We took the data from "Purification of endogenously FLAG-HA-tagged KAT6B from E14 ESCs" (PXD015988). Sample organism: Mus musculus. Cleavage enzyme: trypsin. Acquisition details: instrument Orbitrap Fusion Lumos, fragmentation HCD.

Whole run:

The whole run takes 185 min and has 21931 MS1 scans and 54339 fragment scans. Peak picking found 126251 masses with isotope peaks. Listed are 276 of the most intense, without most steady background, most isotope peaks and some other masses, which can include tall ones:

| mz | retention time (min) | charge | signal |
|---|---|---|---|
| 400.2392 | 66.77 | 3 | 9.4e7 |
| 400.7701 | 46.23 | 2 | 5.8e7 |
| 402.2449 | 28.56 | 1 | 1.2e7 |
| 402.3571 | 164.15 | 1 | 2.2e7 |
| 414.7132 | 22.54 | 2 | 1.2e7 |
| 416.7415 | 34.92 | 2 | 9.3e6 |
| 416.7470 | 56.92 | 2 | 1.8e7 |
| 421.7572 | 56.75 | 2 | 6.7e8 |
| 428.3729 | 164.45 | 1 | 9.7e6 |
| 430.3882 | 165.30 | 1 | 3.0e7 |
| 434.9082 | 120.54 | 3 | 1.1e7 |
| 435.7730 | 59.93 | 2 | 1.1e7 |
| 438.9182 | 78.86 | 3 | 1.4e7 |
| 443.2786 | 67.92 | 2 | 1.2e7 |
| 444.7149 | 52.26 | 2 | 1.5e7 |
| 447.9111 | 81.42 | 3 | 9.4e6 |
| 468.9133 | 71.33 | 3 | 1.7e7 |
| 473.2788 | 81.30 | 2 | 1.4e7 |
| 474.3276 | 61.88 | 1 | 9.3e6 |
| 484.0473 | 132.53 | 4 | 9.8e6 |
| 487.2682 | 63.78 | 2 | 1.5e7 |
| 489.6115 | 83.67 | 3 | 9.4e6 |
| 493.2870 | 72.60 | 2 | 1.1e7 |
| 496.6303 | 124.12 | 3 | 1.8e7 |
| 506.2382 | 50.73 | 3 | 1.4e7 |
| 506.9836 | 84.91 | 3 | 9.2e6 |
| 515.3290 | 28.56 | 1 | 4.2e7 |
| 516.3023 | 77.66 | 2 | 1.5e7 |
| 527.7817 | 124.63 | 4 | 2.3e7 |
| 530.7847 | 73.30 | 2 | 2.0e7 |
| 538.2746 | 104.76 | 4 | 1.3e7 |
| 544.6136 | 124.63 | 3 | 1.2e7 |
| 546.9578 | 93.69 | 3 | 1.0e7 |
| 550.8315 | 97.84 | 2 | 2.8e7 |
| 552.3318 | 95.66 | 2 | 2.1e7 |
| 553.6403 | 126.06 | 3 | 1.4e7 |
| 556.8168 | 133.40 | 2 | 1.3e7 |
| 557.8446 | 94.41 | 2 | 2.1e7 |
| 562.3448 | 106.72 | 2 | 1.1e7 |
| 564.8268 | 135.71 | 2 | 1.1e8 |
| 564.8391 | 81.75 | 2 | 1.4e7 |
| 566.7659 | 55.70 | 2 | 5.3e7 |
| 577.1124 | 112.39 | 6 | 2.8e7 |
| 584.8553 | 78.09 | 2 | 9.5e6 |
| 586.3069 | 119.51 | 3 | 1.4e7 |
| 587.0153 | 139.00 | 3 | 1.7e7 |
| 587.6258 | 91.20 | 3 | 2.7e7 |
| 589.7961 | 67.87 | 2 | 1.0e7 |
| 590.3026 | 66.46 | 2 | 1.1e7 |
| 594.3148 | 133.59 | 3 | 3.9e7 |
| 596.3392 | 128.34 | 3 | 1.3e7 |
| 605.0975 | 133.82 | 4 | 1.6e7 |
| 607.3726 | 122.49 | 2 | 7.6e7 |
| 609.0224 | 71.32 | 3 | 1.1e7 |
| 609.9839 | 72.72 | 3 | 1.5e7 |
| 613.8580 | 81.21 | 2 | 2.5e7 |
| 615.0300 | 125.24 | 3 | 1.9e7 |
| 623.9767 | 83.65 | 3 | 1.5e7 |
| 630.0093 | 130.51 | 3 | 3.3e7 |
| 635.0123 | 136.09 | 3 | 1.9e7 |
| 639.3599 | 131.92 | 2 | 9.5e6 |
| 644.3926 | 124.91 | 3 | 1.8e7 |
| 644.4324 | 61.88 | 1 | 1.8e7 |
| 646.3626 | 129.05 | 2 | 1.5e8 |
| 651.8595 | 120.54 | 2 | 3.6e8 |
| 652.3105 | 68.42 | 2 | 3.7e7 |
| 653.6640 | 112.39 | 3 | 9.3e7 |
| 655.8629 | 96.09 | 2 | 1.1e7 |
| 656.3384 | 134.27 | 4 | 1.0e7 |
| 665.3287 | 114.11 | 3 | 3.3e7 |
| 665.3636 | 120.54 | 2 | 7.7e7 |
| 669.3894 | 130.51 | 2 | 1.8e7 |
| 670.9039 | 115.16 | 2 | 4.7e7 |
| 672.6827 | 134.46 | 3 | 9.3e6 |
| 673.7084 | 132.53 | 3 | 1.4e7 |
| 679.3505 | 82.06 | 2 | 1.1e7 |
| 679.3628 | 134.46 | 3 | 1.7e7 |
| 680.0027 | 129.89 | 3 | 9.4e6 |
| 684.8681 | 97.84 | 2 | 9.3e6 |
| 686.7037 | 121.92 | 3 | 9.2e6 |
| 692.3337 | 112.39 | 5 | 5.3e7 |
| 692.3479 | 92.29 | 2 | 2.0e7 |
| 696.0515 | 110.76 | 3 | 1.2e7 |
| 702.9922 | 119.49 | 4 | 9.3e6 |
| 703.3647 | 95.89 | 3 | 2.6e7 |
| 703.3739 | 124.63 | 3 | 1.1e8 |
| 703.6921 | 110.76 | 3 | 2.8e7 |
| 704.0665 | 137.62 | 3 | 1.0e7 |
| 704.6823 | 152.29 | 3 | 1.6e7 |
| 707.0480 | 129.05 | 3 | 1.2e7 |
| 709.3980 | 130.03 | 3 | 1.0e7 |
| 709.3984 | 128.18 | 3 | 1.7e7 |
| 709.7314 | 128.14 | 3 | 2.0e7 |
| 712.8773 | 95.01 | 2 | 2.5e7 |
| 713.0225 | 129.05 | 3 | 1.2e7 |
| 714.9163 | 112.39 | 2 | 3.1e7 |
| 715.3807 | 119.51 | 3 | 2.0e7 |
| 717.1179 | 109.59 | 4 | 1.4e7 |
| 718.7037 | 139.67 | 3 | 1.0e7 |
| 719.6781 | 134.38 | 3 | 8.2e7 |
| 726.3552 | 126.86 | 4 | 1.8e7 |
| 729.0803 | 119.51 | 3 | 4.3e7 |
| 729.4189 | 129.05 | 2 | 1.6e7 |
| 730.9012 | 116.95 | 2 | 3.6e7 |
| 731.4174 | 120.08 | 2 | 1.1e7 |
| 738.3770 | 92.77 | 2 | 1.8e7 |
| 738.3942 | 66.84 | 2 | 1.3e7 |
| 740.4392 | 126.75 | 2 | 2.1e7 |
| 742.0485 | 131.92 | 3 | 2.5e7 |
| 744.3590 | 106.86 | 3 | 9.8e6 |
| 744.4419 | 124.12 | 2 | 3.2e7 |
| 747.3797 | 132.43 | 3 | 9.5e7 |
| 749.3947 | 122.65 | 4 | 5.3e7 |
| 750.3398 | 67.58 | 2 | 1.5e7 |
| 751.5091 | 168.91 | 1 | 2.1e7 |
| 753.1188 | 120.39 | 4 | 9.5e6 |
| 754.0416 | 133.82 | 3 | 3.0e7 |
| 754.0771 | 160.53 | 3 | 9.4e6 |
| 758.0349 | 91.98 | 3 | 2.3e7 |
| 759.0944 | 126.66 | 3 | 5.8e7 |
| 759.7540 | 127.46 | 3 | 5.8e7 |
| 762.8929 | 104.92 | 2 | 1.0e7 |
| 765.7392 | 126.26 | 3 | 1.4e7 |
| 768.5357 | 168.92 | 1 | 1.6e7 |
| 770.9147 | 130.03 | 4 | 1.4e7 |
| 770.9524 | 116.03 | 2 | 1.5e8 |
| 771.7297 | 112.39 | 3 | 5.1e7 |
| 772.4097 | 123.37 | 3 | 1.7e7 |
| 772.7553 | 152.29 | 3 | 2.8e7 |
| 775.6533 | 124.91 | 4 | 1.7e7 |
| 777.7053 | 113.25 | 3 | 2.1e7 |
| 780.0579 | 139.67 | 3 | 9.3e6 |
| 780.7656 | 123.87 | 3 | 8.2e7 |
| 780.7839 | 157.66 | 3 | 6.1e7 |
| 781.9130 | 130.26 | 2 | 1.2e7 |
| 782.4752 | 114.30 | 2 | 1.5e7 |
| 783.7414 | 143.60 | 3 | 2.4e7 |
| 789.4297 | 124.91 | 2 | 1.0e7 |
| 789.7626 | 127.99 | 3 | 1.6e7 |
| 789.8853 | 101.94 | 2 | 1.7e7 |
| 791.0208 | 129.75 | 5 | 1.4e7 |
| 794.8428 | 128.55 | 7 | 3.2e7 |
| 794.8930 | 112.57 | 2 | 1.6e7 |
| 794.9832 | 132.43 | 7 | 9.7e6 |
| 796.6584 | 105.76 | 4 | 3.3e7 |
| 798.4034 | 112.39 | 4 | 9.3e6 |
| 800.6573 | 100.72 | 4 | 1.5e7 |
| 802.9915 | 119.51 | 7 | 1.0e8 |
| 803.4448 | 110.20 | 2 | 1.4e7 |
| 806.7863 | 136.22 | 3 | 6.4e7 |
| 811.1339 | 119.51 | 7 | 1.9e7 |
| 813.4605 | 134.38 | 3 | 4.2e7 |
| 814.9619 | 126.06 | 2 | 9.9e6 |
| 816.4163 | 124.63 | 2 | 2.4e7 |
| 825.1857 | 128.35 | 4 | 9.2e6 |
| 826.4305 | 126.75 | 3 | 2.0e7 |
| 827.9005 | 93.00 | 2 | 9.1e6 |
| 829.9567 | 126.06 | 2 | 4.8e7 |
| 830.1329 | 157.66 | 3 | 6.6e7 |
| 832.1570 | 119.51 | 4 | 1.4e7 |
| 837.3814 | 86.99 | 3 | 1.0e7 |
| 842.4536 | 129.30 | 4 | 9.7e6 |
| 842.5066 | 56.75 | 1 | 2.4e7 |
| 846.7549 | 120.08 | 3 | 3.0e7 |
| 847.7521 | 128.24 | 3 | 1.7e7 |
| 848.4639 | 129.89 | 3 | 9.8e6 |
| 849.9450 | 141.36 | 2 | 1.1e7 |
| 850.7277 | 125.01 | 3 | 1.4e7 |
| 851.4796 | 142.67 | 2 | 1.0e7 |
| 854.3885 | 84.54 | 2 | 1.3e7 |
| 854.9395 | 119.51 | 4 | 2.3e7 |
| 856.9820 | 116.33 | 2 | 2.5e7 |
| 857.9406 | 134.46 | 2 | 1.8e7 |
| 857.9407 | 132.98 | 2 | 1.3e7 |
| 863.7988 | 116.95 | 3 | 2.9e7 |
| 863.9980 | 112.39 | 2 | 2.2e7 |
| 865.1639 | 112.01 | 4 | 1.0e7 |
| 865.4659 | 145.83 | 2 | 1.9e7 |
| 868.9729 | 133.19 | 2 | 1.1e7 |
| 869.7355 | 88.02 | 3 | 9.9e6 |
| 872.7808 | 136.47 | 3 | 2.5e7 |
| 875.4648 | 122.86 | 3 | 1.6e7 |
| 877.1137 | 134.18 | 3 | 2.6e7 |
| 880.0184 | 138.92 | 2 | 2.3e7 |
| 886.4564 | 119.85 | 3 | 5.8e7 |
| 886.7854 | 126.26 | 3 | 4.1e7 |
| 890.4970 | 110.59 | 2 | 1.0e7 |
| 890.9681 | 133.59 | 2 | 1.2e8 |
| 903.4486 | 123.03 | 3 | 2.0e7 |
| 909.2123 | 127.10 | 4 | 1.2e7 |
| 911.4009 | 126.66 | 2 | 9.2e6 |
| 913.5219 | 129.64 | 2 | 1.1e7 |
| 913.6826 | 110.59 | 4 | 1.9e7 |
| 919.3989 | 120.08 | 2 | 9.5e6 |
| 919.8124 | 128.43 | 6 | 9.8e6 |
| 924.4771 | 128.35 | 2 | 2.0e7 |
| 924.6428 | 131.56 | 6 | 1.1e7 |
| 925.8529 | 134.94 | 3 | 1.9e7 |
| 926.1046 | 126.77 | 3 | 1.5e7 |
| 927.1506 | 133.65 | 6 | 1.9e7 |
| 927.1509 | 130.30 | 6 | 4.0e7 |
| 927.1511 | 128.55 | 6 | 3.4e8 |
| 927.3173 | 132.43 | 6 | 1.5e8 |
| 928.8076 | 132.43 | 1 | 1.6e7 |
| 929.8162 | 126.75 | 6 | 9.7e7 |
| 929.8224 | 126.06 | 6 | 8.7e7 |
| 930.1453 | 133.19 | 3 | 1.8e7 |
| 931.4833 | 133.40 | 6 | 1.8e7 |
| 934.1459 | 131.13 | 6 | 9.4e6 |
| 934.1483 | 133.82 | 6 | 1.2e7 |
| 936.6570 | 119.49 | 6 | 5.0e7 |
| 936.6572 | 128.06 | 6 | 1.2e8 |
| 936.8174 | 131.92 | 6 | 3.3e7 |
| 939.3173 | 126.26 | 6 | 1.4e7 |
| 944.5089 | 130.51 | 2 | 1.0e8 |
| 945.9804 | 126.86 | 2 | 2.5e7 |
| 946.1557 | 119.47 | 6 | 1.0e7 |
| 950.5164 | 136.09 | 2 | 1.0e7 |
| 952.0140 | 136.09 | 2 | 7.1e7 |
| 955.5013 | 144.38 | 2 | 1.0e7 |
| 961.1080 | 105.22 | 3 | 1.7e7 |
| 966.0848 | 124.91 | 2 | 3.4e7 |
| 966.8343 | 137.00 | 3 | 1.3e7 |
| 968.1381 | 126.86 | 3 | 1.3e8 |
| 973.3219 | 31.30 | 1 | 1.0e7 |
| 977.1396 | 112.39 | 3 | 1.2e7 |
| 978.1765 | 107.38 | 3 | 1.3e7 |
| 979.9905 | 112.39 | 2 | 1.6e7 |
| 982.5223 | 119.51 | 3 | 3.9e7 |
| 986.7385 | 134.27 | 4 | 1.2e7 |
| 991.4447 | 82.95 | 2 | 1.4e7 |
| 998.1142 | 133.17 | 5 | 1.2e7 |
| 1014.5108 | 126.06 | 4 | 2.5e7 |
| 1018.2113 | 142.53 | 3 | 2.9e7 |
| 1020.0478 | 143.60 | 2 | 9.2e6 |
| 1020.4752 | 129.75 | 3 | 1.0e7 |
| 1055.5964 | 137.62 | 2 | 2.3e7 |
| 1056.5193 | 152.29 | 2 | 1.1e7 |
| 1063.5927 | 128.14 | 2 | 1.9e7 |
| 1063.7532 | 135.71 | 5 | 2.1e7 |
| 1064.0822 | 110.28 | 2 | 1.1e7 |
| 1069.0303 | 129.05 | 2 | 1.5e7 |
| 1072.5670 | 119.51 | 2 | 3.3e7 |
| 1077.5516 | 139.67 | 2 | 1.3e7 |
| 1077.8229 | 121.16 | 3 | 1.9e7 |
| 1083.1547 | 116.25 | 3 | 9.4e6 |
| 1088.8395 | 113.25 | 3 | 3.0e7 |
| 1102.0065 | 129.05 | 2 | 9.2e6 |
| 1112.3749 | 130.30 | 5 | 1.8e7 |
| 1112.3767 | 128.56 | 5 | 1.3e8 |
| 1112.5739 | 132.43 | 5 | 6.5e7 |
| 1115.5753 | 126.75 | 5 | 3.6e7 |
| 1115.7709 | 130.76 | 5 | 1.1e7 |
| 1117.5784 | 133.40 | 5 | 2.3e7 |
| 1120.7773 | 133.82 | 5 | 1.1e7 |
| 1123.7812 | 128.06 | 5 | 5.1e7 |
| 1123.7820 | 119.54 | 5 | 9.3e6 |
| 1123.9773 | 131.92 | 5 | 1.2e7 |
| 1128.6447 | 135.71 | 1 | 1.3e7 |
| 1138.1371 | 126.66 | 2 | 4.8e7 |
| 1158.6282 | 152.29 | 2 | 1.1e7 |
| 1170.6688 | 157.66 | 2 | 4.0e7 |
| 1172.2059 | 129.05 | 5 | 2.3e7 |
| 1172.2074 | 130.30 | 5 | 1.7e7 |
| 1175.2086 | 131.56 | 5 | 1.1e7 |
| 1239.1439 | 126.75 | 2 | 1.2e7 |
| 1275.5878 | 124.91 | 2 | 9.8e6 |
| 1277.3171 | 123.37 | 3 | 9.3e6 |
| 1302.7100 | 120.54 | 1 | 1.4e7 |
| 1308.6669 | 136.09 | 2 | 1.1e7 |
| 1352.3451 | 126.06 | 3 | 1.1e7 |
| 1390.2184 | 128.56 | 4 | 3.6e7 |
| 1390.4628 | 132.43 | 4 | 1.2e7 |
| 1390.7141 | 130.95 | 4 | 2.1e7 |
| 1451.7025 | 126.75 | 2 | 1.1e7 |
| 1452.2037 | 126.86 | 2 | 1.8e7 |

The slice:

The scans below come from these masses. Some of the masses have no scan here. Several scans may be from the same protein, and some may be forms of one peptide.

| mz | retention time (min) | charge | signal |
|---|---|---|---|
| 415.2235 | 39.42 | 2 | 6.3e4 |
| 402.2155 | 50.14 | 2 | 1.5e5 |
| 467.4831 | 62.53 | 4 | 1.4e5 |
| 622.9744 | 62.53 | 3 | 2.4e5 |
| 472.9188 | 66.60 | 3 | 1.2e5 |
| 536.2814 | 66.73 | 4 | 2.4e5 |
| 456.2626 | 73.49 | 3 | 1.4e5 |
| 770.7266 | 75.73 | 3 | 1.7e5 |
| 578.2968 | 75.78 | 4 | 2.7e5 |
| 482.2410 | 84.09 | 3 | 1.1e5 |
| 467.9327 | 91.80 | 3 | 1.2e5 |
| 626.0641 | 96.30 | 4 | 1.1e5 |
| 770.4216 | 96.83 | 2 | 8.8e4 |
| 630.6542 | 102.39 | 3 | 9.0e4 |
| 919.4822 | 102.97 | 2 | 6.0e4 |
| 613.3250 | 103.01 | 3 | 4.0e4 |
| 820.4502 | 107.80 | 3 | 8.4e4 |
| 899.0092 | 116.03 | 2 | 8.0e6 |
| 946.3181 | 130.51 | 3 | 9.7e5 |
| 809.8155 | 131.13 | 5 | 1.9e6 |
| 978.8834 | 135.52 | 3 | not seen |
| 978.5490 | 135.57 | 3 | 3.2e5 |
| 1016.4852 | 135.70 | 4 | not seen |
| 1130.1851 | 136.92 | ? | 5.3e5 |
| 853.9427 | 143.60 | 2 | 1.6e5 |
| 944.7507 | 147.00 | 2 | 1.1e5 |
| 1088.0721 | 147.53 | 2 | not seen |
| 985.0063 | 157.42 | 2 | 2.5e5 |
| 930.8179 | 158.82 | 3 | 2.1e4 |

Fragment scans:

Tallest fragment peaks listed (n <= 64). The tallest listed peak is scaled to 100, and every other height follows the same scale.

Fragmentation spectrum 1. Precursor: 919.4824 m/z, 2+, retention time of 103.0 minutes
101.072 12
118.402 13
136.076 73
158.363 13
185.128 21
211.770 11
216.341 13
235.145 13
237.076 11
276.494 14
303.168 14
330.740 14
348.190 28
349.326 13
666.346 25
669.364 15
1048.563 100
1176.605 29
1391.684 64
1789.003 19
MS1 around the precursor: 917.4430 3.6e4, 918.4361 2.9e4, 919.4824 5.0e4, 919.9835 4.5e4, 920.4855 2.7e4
Hits:
1. IAYVSQQPWVFSGTVR, probability 90%
Protein: ATP-binding cassette sub-family C member 4 (Abcc4, E9Q236)
Identified fragments: 101.072 (Q immonium), 136.076 (Y immonium), 185.128 (b2), 348.190 (b3), 666.346 (y6), 1048.563 (y9), 1176.605 (y10), 1391.684 (y12)

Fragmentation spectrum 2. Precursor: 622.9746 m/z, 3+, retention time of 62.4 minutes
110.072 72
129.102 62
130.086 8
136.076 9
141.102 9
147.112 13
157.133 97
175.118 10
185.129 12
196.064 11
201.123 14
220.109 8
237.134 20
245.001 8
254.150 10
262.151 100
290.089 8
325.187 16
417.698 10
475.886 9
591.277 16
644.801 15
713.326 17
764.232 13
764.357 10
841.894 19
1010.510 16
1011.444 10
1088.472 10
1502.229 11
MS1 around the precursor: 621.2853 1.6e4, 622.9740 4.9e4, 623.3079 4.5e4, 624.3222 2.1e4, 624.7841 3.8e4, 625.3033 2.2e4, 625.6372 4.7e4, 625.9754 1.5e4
Hits:
1. AISAVHSLLC[+57.0215]SHDVDSR, probability 90%
Protein: Dedicator of cytokinesis protein 6 (Dock6, Q8VDR9)
Identified fragments: 110.072 (H immonium), 157.133 (a2), 175.118 (y1), 185.129 (b2), 201.123 (int. IS), 237.134 (int. VH), 254.150 (b3-H2O), 262.151 (y2), 325.187 (b4-H2O), 591.277 (y5), 644.801 (y11^2), 713.326 (y12^2), 841.894 (y15^2), 1088.472 (y9)

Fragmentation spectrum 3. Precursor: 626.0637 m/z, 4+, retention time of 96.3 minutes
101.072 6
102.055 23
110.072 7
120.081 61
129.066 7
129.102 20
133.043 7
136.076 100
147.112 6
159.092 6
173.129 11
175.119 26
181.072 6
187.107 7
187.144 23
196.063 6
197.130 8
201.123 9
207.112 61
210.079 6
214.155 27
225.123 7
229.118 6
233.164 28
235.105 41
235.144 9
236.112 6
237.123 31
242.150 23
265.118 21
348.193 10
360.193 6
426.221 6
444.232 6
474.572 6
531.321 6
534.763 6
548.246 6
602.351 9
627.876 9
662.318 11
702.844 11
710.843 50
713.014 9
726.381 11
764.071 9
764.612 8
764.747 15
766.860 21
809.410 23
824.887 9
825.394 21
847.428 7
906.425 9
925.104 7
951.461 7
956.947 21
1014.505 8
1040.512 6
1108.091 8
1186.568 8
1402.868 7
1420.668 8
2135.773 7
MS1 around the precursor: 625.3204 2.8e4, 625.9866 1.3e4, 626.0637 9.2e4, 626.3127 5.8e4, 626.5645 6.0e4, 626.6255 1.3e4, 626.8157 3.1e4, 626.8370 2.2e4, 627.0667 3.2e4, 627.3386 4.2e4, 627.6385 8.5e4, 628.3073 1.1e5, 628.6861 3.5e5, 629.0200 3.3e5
Hits:
1. AYIQITYVEPHFDTYELKDR, probability 99%
Protein: Dedicator of cytokinesis protein 6 (Dock6, Q8VDR9)
Identified fragments: 102.055 (E immonium), 110.072 (H immonium), 120.081 (F immonium), 136.076 (Y immonium), 175.119 (y1), 201.123 (int. VE-CO), 207.112 (a2), 214.155 (int. IQ-CO), 229.118 (int. VE), 235.105 (b2), 237.123 (int. TY-CO), 242.150 (int. IQ), 265.118 (int. TY), 348.193 (b3), 531.321 (y4), 662.318 (y10^2), 710.843 (y11^2), 766.860 (y12-NH3^2), 824.887 (y13^2), 906.425 (y14^2), 956.947 (y15^2), 1186.568 (y9), 1420.668 (y11)

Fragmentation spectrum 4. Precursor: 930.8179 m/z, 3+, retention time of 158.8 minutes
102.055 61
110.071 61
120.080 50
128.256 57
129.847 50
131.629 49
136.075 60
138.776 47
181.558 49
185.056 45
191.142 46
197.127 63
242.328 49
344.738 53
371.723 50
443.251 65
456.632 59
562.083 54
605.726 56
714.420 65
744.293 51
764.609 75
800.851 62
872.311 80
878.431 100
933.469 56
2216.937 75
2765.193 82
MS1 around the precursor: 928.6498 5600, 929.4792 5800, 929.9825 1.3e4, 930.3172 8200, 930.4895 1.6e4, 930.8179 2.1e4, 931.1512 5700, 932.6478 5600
Hits: unassigned

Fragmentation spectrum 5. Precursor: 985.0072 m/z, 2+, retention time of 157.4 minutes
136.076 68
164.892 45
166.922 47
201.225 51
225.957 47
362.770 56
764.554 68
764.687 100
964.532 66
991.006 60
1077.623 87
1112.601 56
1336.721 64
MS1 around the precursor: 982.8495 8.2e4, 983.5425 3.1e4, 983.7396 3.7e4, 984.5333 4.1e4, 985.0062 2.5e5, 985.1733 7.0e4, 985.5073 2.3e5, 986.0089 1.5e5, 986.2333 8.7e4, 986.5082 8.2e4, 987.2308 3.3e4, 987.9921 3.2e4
Hits:
1. SALTEMC[+57.0215]VLYDVLSIVR, probability 60%
2. anything else, probability 40%
Protein: Mediator of RNA polymerase II transcription subunit 17 (Med17, Q8VCD5), if the peptide is right
Identified fragments: 136.076 (Y immonium), 964.532 (y8), 1077.623 (y9), 1336.721 (y11)

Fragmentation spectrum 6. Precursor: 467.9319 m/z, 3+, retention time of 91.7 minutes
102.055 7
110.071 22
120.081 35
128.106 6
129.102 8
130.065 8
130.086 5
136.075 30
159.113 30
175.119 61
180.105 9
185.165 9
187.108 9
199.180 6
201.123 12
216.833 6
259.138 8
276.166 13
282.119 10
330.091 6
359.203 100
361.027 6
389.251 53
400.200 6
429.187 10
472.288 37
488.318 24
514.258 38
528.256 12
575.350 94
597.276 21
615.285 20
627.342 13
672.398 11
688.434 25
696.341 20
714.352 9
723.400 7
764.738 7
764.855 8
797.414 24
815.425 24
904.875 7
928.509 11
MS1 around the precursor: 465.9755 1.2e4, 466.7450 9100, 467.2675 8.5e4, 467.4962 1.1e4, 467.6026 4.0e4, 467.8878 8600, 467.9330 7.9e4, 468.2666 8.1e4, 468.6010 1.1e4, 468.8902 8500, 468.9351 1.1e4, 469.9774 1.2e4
Hits:
1. SGHFVSVLSVLTR, probability 99%
Protein: E1A-binding protein p400 (Ep400, Q8CHI8)
Identified fragments: 110.071 (H immonium), 120.081 (F immonium), 159.113 (int. VS-CO), 175.119 (y1), 187.108 (int. VS), 201.123 (int. LS), 259.138 (y2-NH3), 276.166 (y2), 282.119 (b3), 389.251 (y3), 429.187 (b4), 488.318 (y4), 528.256 (b5), 575.350 (y5), 597.276 (b6-H2O), 615.285 (b6), 688.434 (y6), 696.341 (b7-H2O), 714.352 (b7)

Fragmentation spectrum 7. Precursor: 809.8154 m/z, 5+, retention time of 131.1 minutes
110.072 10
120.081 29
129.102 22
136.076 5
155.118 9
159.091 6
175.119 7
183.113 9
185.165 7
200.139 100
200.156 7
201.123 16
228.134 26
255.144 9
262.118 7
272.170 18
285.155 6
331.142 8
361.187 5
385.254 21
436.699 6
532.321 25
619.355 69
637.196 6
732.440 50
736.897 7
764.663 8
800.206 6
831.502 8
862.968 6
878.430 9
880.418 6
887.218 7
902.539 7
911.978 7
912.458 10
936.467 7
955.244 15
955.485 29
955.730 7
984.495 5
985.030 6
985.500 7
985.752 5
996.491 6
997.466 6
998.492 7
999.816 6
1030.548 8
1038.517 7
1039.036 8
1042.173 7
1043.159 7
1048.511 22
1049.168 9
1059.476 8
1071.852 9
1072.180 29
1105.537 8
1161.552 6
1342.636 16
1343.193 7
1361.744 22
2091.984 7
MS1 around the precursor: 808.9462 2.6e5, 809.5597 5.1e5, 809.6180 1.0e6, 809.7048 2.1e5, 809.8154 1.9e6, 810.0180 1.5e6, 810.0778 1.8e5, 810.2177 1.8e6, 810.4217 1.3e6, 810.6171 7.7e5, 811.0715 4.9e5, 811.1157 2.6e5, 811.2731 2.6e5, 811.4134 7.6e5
Hits:
1. NLGDVGEKETETEVLLLEHDVPHQ[+0.9840]PFSQAVLSFLPR, probability 75%
2. anything else, probability 25%
Protein: Exosome complex exonuclease RRP44 (Dis3, Q9CSH3), if the peptide is right
Identified fragments: 110.072 (H immonium), 120.081 (F immonium), 175.119 (y1), 183.113 (int. LS-H2O), 200.139 (a2), 201.123 (int. LS), 228.134 (b2), 255.144 (y2-NH3), 272.170 (y2), 285.155 (b3), 385.254 (y3), 532.321 (y4), 619.355 (y5), 732.440 (y6), 736.897 (y13-H2O^2), 831.502 (y7), 862.968 (y15^2), 902.539 (y8), 911.978 (b17-H2O^2), 912.458 (b17-NH3^2), 985.500 (b18^2), 1038.517 (y18^2), 1048.511 (b28^3), 1072.180 (b29^3), 1342.636 (b24^2), 1361.744 (y12)

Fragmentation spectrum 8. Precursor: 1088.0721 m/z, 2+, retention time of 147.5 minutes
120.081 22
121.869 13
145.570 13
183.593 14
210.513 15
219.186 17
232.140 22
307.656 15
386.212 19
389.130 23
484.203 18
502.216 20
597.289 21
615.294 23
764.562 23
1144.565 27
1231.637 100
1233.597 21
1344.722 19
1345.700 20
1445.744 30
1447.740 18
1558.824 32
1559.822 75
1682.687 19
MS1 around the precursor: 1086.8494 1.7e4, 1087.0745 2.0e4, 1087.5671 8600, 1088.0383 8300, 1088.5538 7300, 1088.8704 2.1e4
Hits:
1. SEGDLILTLSQESLQDVLGR as its M+2 isotope, probability 90%
Protein: E1A-binding protein p400 (Ep400, Q8CHI8)
Identified fragments: 232.140 (y2), 389.130 (b4), 484.203 (b5-H2O), 502.216 (b5), 597.289 (b6-H2O), 615.294 (b6), 1231.637 (y11), 1344.722 (y12), 1445.744 (y13), 1558.824 (y14), 1559.822 (y14 13C)

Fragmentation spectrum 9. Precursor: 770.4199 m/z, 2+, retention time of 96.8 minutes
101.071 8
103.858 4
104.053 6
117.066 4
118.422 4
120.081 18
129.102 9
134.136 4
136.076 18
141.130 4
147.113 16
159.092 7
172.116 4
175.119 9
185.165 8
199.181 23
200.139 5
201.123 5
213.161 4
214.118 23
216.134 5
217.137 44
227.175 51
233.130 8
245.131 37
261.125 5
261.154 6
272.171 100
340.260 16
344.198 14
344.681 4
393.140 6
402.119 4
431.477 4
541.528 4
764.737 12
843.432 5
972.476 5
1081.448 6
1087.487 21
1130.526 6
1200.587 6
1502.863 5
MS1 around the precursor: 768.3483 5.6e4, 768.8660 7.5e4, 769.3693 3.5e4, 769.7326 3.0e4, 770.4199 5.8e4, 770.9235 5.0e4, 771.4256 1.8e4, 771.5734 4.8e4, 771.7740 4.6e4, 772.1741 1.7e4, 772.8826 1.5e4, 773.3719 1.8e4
Hits:
1. ILIIDEATANVDPR, probability 99%
Protein: ATP-binding cassette sub-family C member 4 (Abcc4, E9Q236)
Identified fragments: 175.119 (y1), 199.181 (a2), 214.118 (int. NV), 227.175 (b2), 272.171 (y2), 340.260 (b3), 843.432 (y8), 972.476 (y9), 1200.587 (y11)

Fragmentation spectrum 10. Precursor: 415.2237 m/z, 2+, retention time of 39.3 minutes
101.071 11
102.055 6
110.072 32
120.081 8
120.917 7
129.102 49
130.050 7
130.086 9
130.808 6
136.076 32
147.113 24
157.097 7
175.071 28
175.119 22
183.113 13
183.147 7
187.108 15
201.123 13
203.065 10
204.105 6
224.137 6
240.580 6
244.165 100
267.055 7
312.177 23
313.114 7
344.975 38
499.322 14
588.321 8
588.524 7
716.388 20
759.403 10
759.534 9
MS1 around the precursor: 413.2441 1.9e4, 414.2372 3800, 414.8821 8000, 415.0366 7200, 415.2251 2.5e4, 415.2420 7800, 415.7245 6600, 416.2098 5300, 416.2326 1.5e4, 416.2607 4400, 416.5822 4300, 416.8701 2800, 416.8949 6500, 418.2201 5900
Hits:
1. DSQAALPK, probability 80%
2. anything else, probability 20%
Protein: Drebrin (Dbn1, Q9QXS6), if the peptide is right
Identified fragments: 101.071 (Q immonium), 129.102 (y1-H2O), 130.086 (y1-NH3), 147.113 (y1), 175.071 (a2), 203.065 (b2), 244.165 (y2), 313.114 (b3-H2O), 499.322 (y5)

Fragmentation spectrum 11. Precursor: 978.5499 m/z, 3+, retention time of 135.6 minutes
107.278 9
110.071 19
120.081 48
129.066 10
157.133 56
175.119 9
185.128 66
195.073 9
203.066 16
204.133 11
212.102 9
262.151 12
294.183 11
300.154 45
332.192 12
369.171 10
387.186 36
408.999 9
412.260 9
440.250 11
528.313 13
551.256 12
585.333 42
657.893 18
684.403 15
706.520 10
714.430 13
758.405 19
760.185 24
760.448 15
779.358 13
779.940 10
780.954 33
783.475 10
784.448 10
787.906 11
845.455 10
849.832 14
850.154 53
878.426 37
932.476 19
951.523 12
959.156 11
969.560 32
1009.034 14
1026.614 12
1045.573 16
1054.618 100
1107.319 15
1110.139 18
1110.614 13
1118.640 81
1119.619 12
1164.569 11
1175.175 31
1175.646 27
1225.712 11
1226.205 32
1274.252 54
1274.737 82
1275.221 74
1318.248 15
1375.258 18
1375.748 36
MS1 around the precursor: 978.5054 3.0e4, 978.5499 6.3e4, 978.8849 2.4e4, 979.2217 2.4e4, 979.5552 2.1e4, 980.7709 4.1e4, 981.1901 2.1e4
Hits:
1. ALDSPTLQGLSFIARPGELLAVVGPVGAGK, probability 90%
Protein: ATP-binding cassette sub-family C member 4 (Abcc4, E9Q236)
Identified fragments: 120.081 (F immonium), 129.066 (int. GA), 157.133 (a2), 185.128 (b2), 203.066 (int. DS), 204.133 (y2), 300.154 (b3), 332.192 (y4), 369.171 (b4-H2O), 387.186 (b4), 440.250 (int. PTLQ), 528.313 (y6), 585.333 (y7), 684.403 (y8), 760.448 (y16^2), 783.475 (y9), 969.560 (y20^2), 1054.618 (y22^2), 1110.139 (y23-NH3^2), 1118.640 (y23^2), 1175.175 (b23^2), 1225.712 (y25^2), 1375.258 (y28^2), 1375.748 (y28^2 13C)

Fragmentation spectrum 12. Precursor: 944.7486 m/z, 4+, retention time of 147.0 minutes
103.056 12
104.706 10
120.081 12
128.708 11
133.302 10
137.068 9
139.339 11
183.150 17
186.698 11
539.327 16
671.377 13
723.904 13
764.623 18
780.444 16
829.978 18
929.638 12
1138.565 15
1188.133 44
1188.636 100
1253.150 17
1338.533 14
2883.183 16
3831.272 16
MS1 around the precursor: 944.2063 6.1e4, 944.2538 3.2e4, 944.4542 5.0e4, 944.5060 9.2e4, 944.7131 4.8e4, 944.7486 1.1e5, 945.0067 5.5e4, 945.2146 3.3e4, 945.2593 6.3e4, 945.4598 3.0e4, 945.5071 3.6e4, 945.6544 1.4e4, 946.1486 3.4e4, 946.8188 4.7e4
Hits:
1. SSSSLGVPLTEVIEPLDFEDVLLSRPPEVEPGPLR as its M+2 isotope, probability 60%
2. anything else, probability 40%
Protein: Dedicator of cytokinesis protein 6 (Dock6, Q8VDR9), if the peptide is right
Identified fragments: 120.081 (F immonium), 539.327 (y5), 723.904 (y13^2), 780.444 (y14^2), 829.978 (y15^2), 1188.133 (y21^2), 1188.636 (y21^2 13C)

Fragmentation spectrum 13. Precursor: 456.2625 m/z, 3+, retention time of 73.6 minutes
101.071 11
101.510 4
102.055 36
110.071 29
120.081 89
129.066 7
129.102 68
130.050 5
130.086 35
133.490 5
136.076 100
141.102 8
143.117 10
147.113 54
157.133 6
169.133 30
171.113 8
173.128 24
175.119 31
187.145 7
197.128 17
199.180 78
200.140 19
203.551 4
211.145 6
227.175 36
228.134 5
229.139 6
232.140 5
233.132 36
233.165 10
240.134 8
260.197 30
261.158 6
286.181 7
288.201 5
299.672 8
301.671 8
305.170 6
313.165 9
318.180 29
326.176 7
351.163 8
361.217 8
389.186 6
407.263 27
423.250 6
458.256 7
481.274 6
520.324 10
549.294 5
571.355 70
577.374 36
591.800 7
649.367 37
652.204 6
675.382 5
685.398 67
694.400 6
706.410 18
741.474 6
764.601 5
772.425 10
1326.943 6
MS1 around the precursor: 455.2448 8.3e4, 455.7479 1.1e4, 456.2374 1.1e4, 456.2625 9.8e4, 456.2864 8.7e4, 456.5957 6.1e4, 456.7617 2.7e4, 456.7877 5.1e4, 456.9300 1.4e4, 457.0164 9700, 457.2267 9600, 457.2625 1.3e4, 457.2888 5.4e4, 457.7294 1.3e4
Hits:
1. QKLQYEGIFIK, probability 90%
Protein: Splicing factor 3A subunit 1 (Sf3a1, Q8K4Z5)
Identified fragments: 101.071 (a1), 102.055 (E immonium), 120.081 (b2-H2O^2), 129.102 (y1-H2O), 130.086 (y1-NH3), 136.076 (Y immonium), 147.113 (y1), 240.134 (b2-NH3), 260.197 (y2), 318.180 (int. GIF), 407.263 (y3), 481.274 (b4-NH3), 577.374 (y5), 706.410 (y6)

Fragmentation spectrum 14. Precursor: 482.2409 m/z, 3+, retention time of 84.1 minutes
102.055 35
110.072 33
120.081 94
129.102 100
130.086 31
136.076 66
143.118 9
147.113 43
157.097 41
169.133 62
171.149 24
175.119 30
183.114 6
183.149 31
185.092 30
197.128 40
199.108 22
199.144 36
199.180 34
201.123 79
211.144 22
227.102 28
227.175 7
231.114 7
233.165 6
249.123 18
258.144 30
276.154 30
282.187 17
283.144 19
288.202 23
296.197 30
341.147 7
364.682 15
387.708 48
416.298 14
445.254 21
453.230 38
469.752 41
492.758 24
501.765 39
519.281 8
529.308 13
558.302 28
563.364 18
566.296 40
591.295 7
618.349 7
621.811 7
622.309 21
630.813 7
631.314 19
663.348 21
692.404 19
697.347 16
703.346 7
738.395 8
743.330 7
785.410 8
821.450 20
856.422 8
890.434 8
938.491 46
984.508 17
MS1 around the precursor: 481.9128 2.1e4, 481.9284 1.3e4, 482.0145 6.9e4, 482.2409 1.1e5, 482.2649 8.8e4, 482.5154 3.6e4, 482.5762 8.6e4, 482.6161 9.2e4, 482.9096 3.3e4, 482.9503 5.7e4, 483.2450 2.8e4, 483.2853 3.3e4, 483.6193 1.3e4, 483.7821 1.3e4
Hits:
1. SPEFYEEFKLR, probability 99%
Protein: Dedicator of cytokinesis protein 6 (Dock6, Q8VDR9)
Identified fragments: 102.055 (E immonium), 120.081 (F immonium), 136.076 (Y immonium), 157.097 (a2), 175.119 (y1), 185.092 (b2), 282.187 (y4^2), 288.202 (y2), 416.298 (y3), 453.230 (y10^3), 492.758 (y7^2), 563.364 (y4), 566.296 (y8^2), 621.811 (y9-H2O^2), 622.309 (y9-NH3^2), 630.813 (y9^2), 692.404 (y5), 821.450 (y6), 984.508 (y7)

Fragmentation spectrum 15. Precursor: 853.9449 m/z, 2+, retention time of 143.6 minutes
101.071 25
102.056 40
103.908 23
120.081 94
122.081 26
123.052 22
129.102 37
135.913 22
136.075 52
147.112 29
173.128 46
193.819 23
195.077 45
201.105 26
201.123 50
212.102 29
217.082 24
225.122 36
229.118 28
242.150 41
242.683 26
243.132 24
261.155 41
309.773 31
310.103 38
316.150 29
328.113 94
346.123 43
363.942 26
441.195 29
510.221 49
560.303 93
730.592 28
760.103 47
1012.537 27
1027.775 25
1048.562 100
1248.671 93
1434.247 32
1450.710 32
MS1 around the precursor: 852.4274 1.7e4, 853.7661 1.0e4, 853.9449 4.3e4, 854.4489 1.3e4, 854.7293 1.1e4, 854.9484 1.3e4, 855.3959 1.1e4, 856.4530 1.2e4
Hits:
1. ETDLSIFDLIGLENK, probability 90%
Protein: E1A-binding protein p400 (Ep400, Q8CHI8)
Identified fragments: 102.056 (a1), 120.081 (F immonium), 129.102 (y1-H2O), 147.112 (y1), 173.128 (int. LS-CO), 201.123 (int. LS), 217.082 (int. TD), 225.122 (int. LE-H2O), 229.118 (int. DL), 243.132 (int. LE), 261.155 (y2), 316.150 (int. DLS), 328.113 (b3-H2O), 346.123 (b3), 441.195 (b4-H2O), 560.303 (y5), 1048.562 (y9), 1248.671 (y11)

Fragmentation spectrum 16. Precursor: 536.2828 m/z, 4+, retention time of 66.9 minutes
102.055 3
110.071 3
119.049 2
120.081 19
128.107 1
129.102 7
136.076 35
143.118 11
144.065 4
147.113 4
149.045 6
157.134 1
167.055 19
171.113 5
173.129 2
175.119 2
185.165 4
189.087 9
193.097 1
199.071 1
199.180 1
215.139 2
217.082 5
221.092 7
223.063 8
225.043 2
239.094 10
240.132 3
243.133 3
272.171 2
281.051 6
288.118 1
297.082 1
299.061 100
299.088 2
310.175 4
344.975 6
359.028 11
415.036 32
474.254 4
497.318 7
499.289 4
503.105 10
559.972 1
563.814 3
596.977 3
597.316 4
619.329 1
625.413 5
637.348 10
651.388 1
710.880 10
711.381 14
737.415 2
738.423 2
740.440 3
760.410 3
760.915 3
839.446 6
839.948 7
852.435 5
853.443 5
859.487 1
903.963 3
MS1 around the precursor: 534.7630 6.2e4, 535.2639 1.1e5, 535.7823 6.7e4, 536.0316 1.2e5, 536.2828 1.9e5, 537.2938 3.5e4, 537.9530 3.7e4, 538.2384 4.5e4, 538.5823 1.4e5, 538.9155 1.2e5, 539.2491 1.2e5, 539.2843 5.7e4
Hits:
1. YGLEGTVFFEEKDKPKPR as its M+2 isotope, probability 99%
Protein: Exosome complex exonuclease RRP44 (Dis3, Q9CSH3)
Identified fragments: 102.055 (E immonium), 120.081 (F immonium), 136.076 (Y immonium), 175.119 (y1), 193.097 (a2), 221.092 (b2), 272.171 (y2), 288.118 (int. EGT), 474.254 (y11^3), 497.318 (y4), 499.289 (y8^2), 559.972 (y14^3), 563.814 (y9^2), 625.413 (y5), 637.348 (y10^2), 710.880 (y11^2), 711.381 (y11^2 13C), 740.440 (y6), 760.410 (y12^2), 760.915 (y12^2 13C), 839.446 (y14^2), 839.948 (y14^2 13C), 903.963 (y15^2)

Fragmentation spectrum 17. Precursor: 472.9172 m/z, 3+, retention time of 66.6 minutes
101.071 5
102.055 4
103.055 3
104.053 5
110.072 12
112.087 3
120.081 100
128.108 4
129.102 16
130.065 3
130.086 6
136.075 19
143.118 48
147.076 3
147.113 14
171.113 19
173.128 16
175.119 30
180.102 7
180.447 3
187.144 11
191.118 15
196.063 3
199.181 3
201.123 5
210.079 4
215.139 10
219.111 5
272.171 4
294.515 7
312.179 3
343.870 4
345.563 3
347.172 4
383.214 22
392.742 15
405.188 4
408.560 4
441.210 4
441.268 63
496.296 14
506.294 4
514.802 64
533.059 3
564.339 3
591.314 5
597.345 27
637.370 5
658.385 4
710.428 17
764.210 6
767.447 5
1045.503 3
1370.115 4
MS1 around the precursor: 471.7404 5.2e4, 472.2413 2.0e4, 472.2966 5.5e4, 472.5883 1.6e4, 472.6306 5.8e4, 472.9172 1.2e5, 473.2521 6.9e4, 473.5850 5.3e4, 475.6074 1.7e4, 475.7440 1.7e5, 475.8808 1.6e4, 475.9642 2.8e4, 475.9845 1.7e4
Hits:
1. FAQC[+57.0215]TVLTIAHR, probability 99%
Protein: ATP-binding cassette sub-family C member 4 (Abcc4, E9Q236)
Identified fragments: 101.071 (Q immonium), 110.072 (H immonium), 112.087 (R-NH3 immonium), 120.081 (F immonium), 175.119 (y1), 191.118 (a2), 219.111 (b2), 312.179 (y2), 347.172 (b3), 383.214 (y3), 496.296 (y4), 591.314 (y10-NH3^2), 597.345 (y5), 710.428 (y6)

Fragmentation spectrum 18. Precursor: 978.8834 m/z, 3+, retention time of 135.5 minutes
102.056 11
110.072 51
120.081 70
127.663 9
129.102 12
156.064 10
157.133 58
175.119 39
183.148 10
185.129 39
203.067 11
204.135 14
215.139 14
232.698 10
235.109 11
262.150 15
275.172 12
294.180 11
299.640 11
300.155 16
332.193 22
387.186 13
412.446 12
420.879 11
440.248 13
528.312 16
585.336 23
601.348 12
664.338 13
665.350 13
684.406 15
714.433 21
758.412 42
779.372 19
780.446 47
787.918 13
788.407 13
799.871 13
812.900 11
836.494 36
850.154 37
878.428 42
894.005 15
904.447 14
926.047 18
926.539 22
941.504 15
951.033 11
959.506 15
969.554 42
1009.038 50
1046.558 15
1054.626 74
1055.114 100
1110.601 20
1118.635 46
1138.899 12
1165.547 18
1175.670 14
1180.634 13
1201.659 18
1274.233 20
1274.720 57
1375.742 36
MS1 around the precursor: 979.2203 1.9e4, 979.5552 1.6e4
Hits:
1. ALDSPTLQGLSFIARPGELLAVVGPVGAGK as its M+1 isotope, probability 85%
2. anything else, probability 15%
Protein: ATP-binding cassette sub-family C member 4 (Abcc4, E9Q236)
Identified fragments: 102.056 (E immonium), 120.081 (F immonium), 129.102 (y1-H2O), 157.133 (a2), 185.129 (b2), 204.135 (y2), 275.172 (y3), 300.155 (b3), 332.193 (y4), 387.186 (b4), 440.248 (int. PTLQ), 528.312 (y6), 585.336 (y7), 684.406 (y8), 926.047 (y19^2), 969.554 (y20^2), 1054.626 (y22^2), 1118.635 (y23^2), 1274.233 (y26^2)

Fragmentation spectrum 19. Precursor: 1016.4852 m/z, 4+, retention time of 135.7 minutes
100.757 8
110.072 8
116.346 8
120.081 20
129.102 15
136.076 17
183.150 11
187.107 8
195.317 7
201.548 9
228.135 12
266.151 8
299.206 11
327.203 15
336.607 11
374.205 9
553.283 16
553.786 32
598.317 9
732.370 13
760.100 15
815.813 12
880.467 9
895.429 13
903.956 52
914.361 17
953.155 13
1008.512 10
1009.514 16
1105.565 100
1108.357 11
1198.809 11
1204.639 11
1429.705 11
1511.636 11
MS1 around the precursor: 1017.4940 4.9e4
Hits:
1. C[+57.0215]GDPEHPEC[+57.0215]FSSLNITIPVSLSN[+0.9840]VGFVPLYGGNQTQK, probability 25%
2. C[+57.0215]GDPEHPEC[+57.0215]FSSLNITIPVSLSNVGFVPLYGGNQTQK as its M+1 isotope, probability 20%
3. C[+57.0215]GDPEHPEC[+57.0215]FSSLN[+0.9840]ITIPVSLSNVGFVPLYGGNQTQK, probability 10%
4. anything else, probability 45%
Either deamidation, or the instrument picked a heavier isotope.
Protein: Soluble lamin-associated protein of 75 kDa (Fam169a, Q5XG69), if the peptide is right
Identified fragments, taking the likeliest candidate: 110.072 (H immonium), 120.081 (F immonium), 129.102 (y1-H2O), 136.076 (Y immonium), 187.107 (int. VS), 228.135 (int. LN), 374.205 (int. PLY), 553.283 (y10^2), 732.370 (y7), 815.813 (b14^2), 895.429 (y8), 914.361 (b16-NH3^2), 1008.512 (y9), 1105.565 (y10), 1204.639 (y11)

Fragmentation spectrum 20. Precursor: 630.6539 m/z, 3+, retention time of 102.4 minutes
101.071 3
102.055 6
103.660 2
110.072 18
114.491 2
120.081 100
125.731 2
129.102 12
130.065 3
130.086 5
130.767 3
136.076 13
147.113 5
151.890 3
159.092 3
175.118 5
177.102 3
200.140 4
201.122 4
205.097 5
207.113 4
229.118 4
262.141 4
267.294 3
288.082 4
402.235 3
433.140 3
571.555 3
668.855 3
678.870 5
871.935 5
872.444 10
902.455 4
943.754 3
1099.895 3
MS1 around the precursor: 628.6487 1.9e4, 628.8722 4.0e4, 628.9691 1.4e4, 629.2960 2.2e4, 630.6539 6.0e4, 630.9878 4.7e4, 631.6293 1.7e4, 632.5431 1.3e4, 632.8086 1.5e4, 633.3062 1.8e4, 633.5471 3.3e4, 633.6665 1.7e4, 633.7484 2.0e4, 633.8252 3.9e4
Hits:
1. FGDDVVEIIKDSNPVDK, probability 90%
Protein: Dedicator of cytokinesis protein 6 (Dock6, Q8VDR9)
Identified fragments: 102.055 (E immonium), 120.081 (F immonium), 129.102 (y1-H2O), 130.086 (y1-NH3), 147.113 (y1), 177.102 (a2), 201.122 (int. VE-CO), 205.097 (b2), 229.118 (int. VE), 262.141 (y2), 288.082 (int. GDD), 678.870 (y12^2), 871.935 (y16^2), 872.444 (y16^2 13C), 902.455 (y8)

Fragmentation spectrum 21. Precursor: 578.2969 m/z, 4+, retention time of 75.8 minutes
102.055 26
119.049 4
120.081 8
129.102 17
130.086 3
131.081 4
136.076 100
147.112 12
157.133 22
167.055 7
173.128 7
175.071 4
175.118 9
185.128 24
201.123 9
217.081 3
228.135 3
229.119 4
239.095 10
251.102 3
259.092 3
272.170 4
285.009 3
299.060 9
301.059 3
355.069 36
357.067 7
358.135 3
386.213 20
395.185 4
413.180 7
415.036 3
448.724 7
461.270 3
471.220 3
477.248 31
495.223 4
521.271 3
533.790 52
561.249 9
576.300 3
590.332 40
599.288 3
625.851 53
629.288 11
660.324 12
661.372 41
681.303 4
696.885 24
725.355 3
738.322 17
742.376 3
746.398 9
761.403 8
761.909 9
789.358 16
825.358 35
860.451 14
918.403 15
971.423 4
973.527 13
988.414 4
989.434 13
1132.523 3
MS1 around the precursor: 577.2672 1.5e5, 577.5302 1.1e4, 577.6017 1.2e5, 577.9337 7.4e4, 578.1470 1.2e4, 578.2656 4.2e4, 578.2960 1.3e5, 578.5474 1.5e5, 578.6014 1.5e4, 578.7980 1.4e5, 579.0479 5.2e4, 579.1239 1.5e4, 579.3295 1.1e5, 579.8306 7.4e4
Hits:
1. KSESEVEEAAAIIAQRPDNPR, probability 99%
Protein: Drebrin (Dbn1, Q9QXS6)
Identified fragments: 102.055 (E immonium), 157.133 (int. AI-CO), 175.118 (y1), 185.128 (int. AI), 201.123 (int. EV-CO), 217.081 (int. SE), 229.119 (int. EV), 259.092 (int. EE), 272.170 (y2), 386.213 (y3), 395.185 (b7^2), 477.248 (y8^2), 495.223 (b9^2), 533.790 (y9^2), 561.249 (b5), 590.332 (y10^2), 625.851 (y11^2), 660.324 (b6), 661.372 (y12^2), 696.885 (y13^2), 761.403 (y14^2), 761.909 (y14^2 13C), 789.358 (b7), 918.403 (b8), 971.423 (b9-H2O), 989.434 (b9)

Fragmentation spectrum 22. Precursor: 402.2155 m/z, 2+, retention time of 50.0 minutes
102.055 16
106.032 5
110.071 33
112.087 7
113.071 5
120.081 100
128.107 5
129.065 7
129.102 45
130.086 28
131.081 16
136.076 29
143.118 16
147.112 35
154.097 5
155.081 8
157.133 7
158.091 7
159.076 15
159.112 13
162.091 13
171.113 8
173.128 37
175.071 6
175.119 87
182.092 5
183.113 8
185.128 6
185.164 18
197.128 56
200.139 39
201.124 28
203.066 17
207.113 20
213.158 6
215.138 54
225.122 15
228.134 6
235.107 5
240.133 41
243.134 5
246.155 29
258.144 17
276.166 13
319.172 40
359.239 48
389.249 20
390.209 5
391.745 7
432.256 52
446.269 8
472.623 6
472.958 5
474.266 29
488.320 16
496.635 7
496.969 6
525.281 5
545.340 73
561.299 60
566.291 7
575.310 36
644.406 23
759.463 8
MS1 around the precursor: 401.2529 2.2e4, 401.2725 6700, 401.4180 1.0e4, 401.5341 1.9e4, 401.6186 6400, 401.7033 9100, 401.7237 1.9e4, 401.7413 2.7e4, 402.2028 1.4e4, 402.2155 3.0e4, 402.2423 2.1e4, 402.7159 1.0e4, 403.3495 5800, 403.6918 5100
Hits:
1. ELSDLAR, probability 85%
2. anything else, probability 15%
Identified fragments: 102.055 (a1), 112.087 (R-NH3 immonium), 158.091 (y1-NH3), 175.119 (y1), 215.138 (a2), 225.122 (b2-H2O), 243.134 (b2), 246.155 (y2), 359.239 (y3), 474.266 (y4), 561.299 (y5)
Probable second peptide in the scan: ASVLLGSR, charge 2, m/z 401.74; its peaks: 159.076 (b2), 258.144 (b3), 319.172 (y3), 432.256 (y4), 545.340 (y5), 644.406 (y6)

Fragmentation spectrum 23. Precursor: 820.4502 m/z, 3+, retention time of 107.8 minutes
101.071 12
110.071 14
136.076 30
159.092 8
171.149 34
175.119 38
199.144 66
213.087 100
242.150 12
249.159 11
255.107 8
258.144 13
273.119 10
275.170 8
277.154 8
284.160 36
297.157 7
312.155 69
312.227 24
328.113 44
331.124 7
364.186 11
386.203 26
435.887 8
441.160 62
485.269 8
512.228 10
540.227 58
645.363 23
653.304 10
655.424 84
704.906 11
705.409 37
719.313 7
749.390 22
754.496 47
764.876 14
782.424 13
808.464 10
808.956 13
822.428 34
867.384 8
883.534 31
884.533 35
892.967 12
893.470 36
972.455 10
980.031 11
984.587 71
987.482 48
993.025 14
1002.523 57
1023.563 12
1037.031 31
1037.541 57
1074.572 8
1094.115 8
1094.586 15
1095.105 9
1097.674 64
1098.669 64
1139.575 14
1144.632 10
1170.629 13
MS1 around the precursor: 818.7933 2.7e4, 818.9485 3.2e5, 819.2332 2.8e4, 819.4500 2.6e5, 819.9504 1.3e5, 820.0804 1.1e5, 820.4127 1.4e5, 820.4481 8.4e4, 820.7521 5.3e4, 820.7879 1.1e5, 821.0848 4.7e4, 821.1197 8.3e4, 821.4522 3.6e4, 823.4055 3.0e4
Hits:
1. VVLYSLGSAQSALFLQHGLATQR, probability 90%
Protein: Dedicator of cytokinesis protein 6 (Dock6, Q8VDR9)
Identified fragments: 101.071 (Q immonium), 110.071 (H immonium), 136.076 (Y immonium), 171.149 (a2), 175.119 (y1), 199.144 (b2), 312.227 (b3), 645.363 (y6), 782.424 (y7), 892.967 (y17^2), 993.025 (y19^2), 1023.563 (y9), 1074.572 (y20^2), 1170.629 (y10)

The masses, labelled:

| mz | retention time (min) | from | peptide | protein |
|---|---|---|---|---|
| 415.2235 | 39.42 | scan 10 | DSQAALPK (uncertain) | Dbn1, if the peptide is right |
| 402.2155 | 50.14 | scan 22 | ELSDLAR | - |
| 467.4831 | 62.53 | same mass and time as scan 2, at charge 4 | AISAVHSLLC[+57.0215]SHDVDSR | Dock6 |
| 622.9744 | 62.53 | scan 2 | AISAVHSLLC[+57.0215]SHDVDSR | Dock6 |
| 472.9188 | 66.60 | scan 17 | FAQC[+57.0215]TVLTIAHR | Abcc4 |
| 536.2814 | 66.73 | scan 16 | YGLEGTVFFEEKDKPKPR as its M+2 isotope | Dis3 |
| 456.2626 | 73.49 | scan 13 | QKLQYEGIFIK | Sf3a1 |
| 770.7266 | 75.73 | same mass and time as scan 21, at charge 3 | KSESEVEEAAAIIAQRPDNPR | Dbn1 |
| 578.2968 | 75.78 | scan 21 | KSESEVEEAAAIIAQRPDNPR | Dbn1 |
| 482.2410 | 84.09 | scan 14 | SPEFYEEFKLR | Dock6 |
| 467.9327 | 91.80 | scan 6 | SGHFVSVLSVLTR | Ep400 |
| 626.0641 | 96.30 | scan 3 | AYIQITYVEPHFDTYELKDR | Dock6 |
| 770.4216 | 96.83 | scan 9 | ILIIDEATANVDPR | Abcc4 |
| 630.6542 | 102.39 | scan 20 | FGDDVVEIIKDSNPVDK | Dock6 |
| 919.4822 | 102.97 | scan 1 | IAYVSQQPWVFSGTVR | Abcc4 |
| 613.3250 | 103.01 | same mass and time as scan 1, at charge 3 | IAYVSQQPWVFSGTVR | Abcc4 |
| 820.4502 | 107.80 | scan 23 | VVLYSLGSAQSALFLQHGLATQR | Dock6 |
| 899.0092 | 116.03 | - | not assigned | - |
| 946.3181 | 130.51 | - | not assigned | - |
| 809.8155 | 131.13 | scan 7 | NLGDVGEKETETEVLLLEHDVPHQ[+0.9840]PFSQAVLSFLPR (uncertain) | Dis3, if the peptide is right |
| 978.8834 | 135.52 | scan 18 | ALDSPTLQGLSFIARPGELLAVVGPVGAGK as its M+1 isotope | Abcc4 |
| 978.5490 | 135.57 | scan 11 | ALDSPTLQGLSFIARPGELLAVVGPVGAGK | Abcc4 |
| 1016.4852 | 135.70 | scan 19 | C[+57.0215]GDPEHPEC[+57.0215]FSSLNITIPVSLSN[+0.9840]VGFVPLYGGNQTQK (only a guess) | Fam169a, if the peptide is right |
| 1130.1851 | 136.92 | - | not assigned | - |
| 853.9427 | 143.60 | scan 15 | ETDLSIFDLIGLENK | Ep400 |
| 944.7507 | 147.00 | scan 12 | SSSSLGVPLTEVIEPLDFEDVLLSRPPEVEPGPLR as its M+2 isotope (uncertain) | Dock6, if the peptide is right |
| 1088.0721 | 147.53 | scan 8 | SEGDLILTLSQESLQDVLGR as its M+2 isotope | Ep400 |
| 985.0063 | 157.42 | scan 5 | SALTEMC[+57.0215]VLYDVLSIVR (uncertain) | Med17, if the peptide is right |
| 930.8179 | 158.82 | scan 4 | not assigned | - |

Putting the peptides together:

- Scans 1, 9, 11, 17 and 18: 4 peptides of ATP-binding cassette sub-family C member 4 (Abcc4, E9Q236). These scans cover residues 422-451, 475-490, 1197-1210 and 1223-1234 of its 1325 residues.
- Scans 2, 3, 14, 20 and 23: 5 peptides of Dedicator of cytokinesis protein 6 (Dock6, Q8VDR9). These scans cover residues 610-620, 1168-1184, 1452-1474, 1827-1843 and 1851-1870 of its 2080 residues. Scan 12 may belong here too.
- Scans 6, 8 and 15: 3 peptides of E1A-binding protein p400 (Ep400, Q8CHI8). These scans cover residues 1350-1362, 1406-1420 and 1727-1746 of its 3072 residues.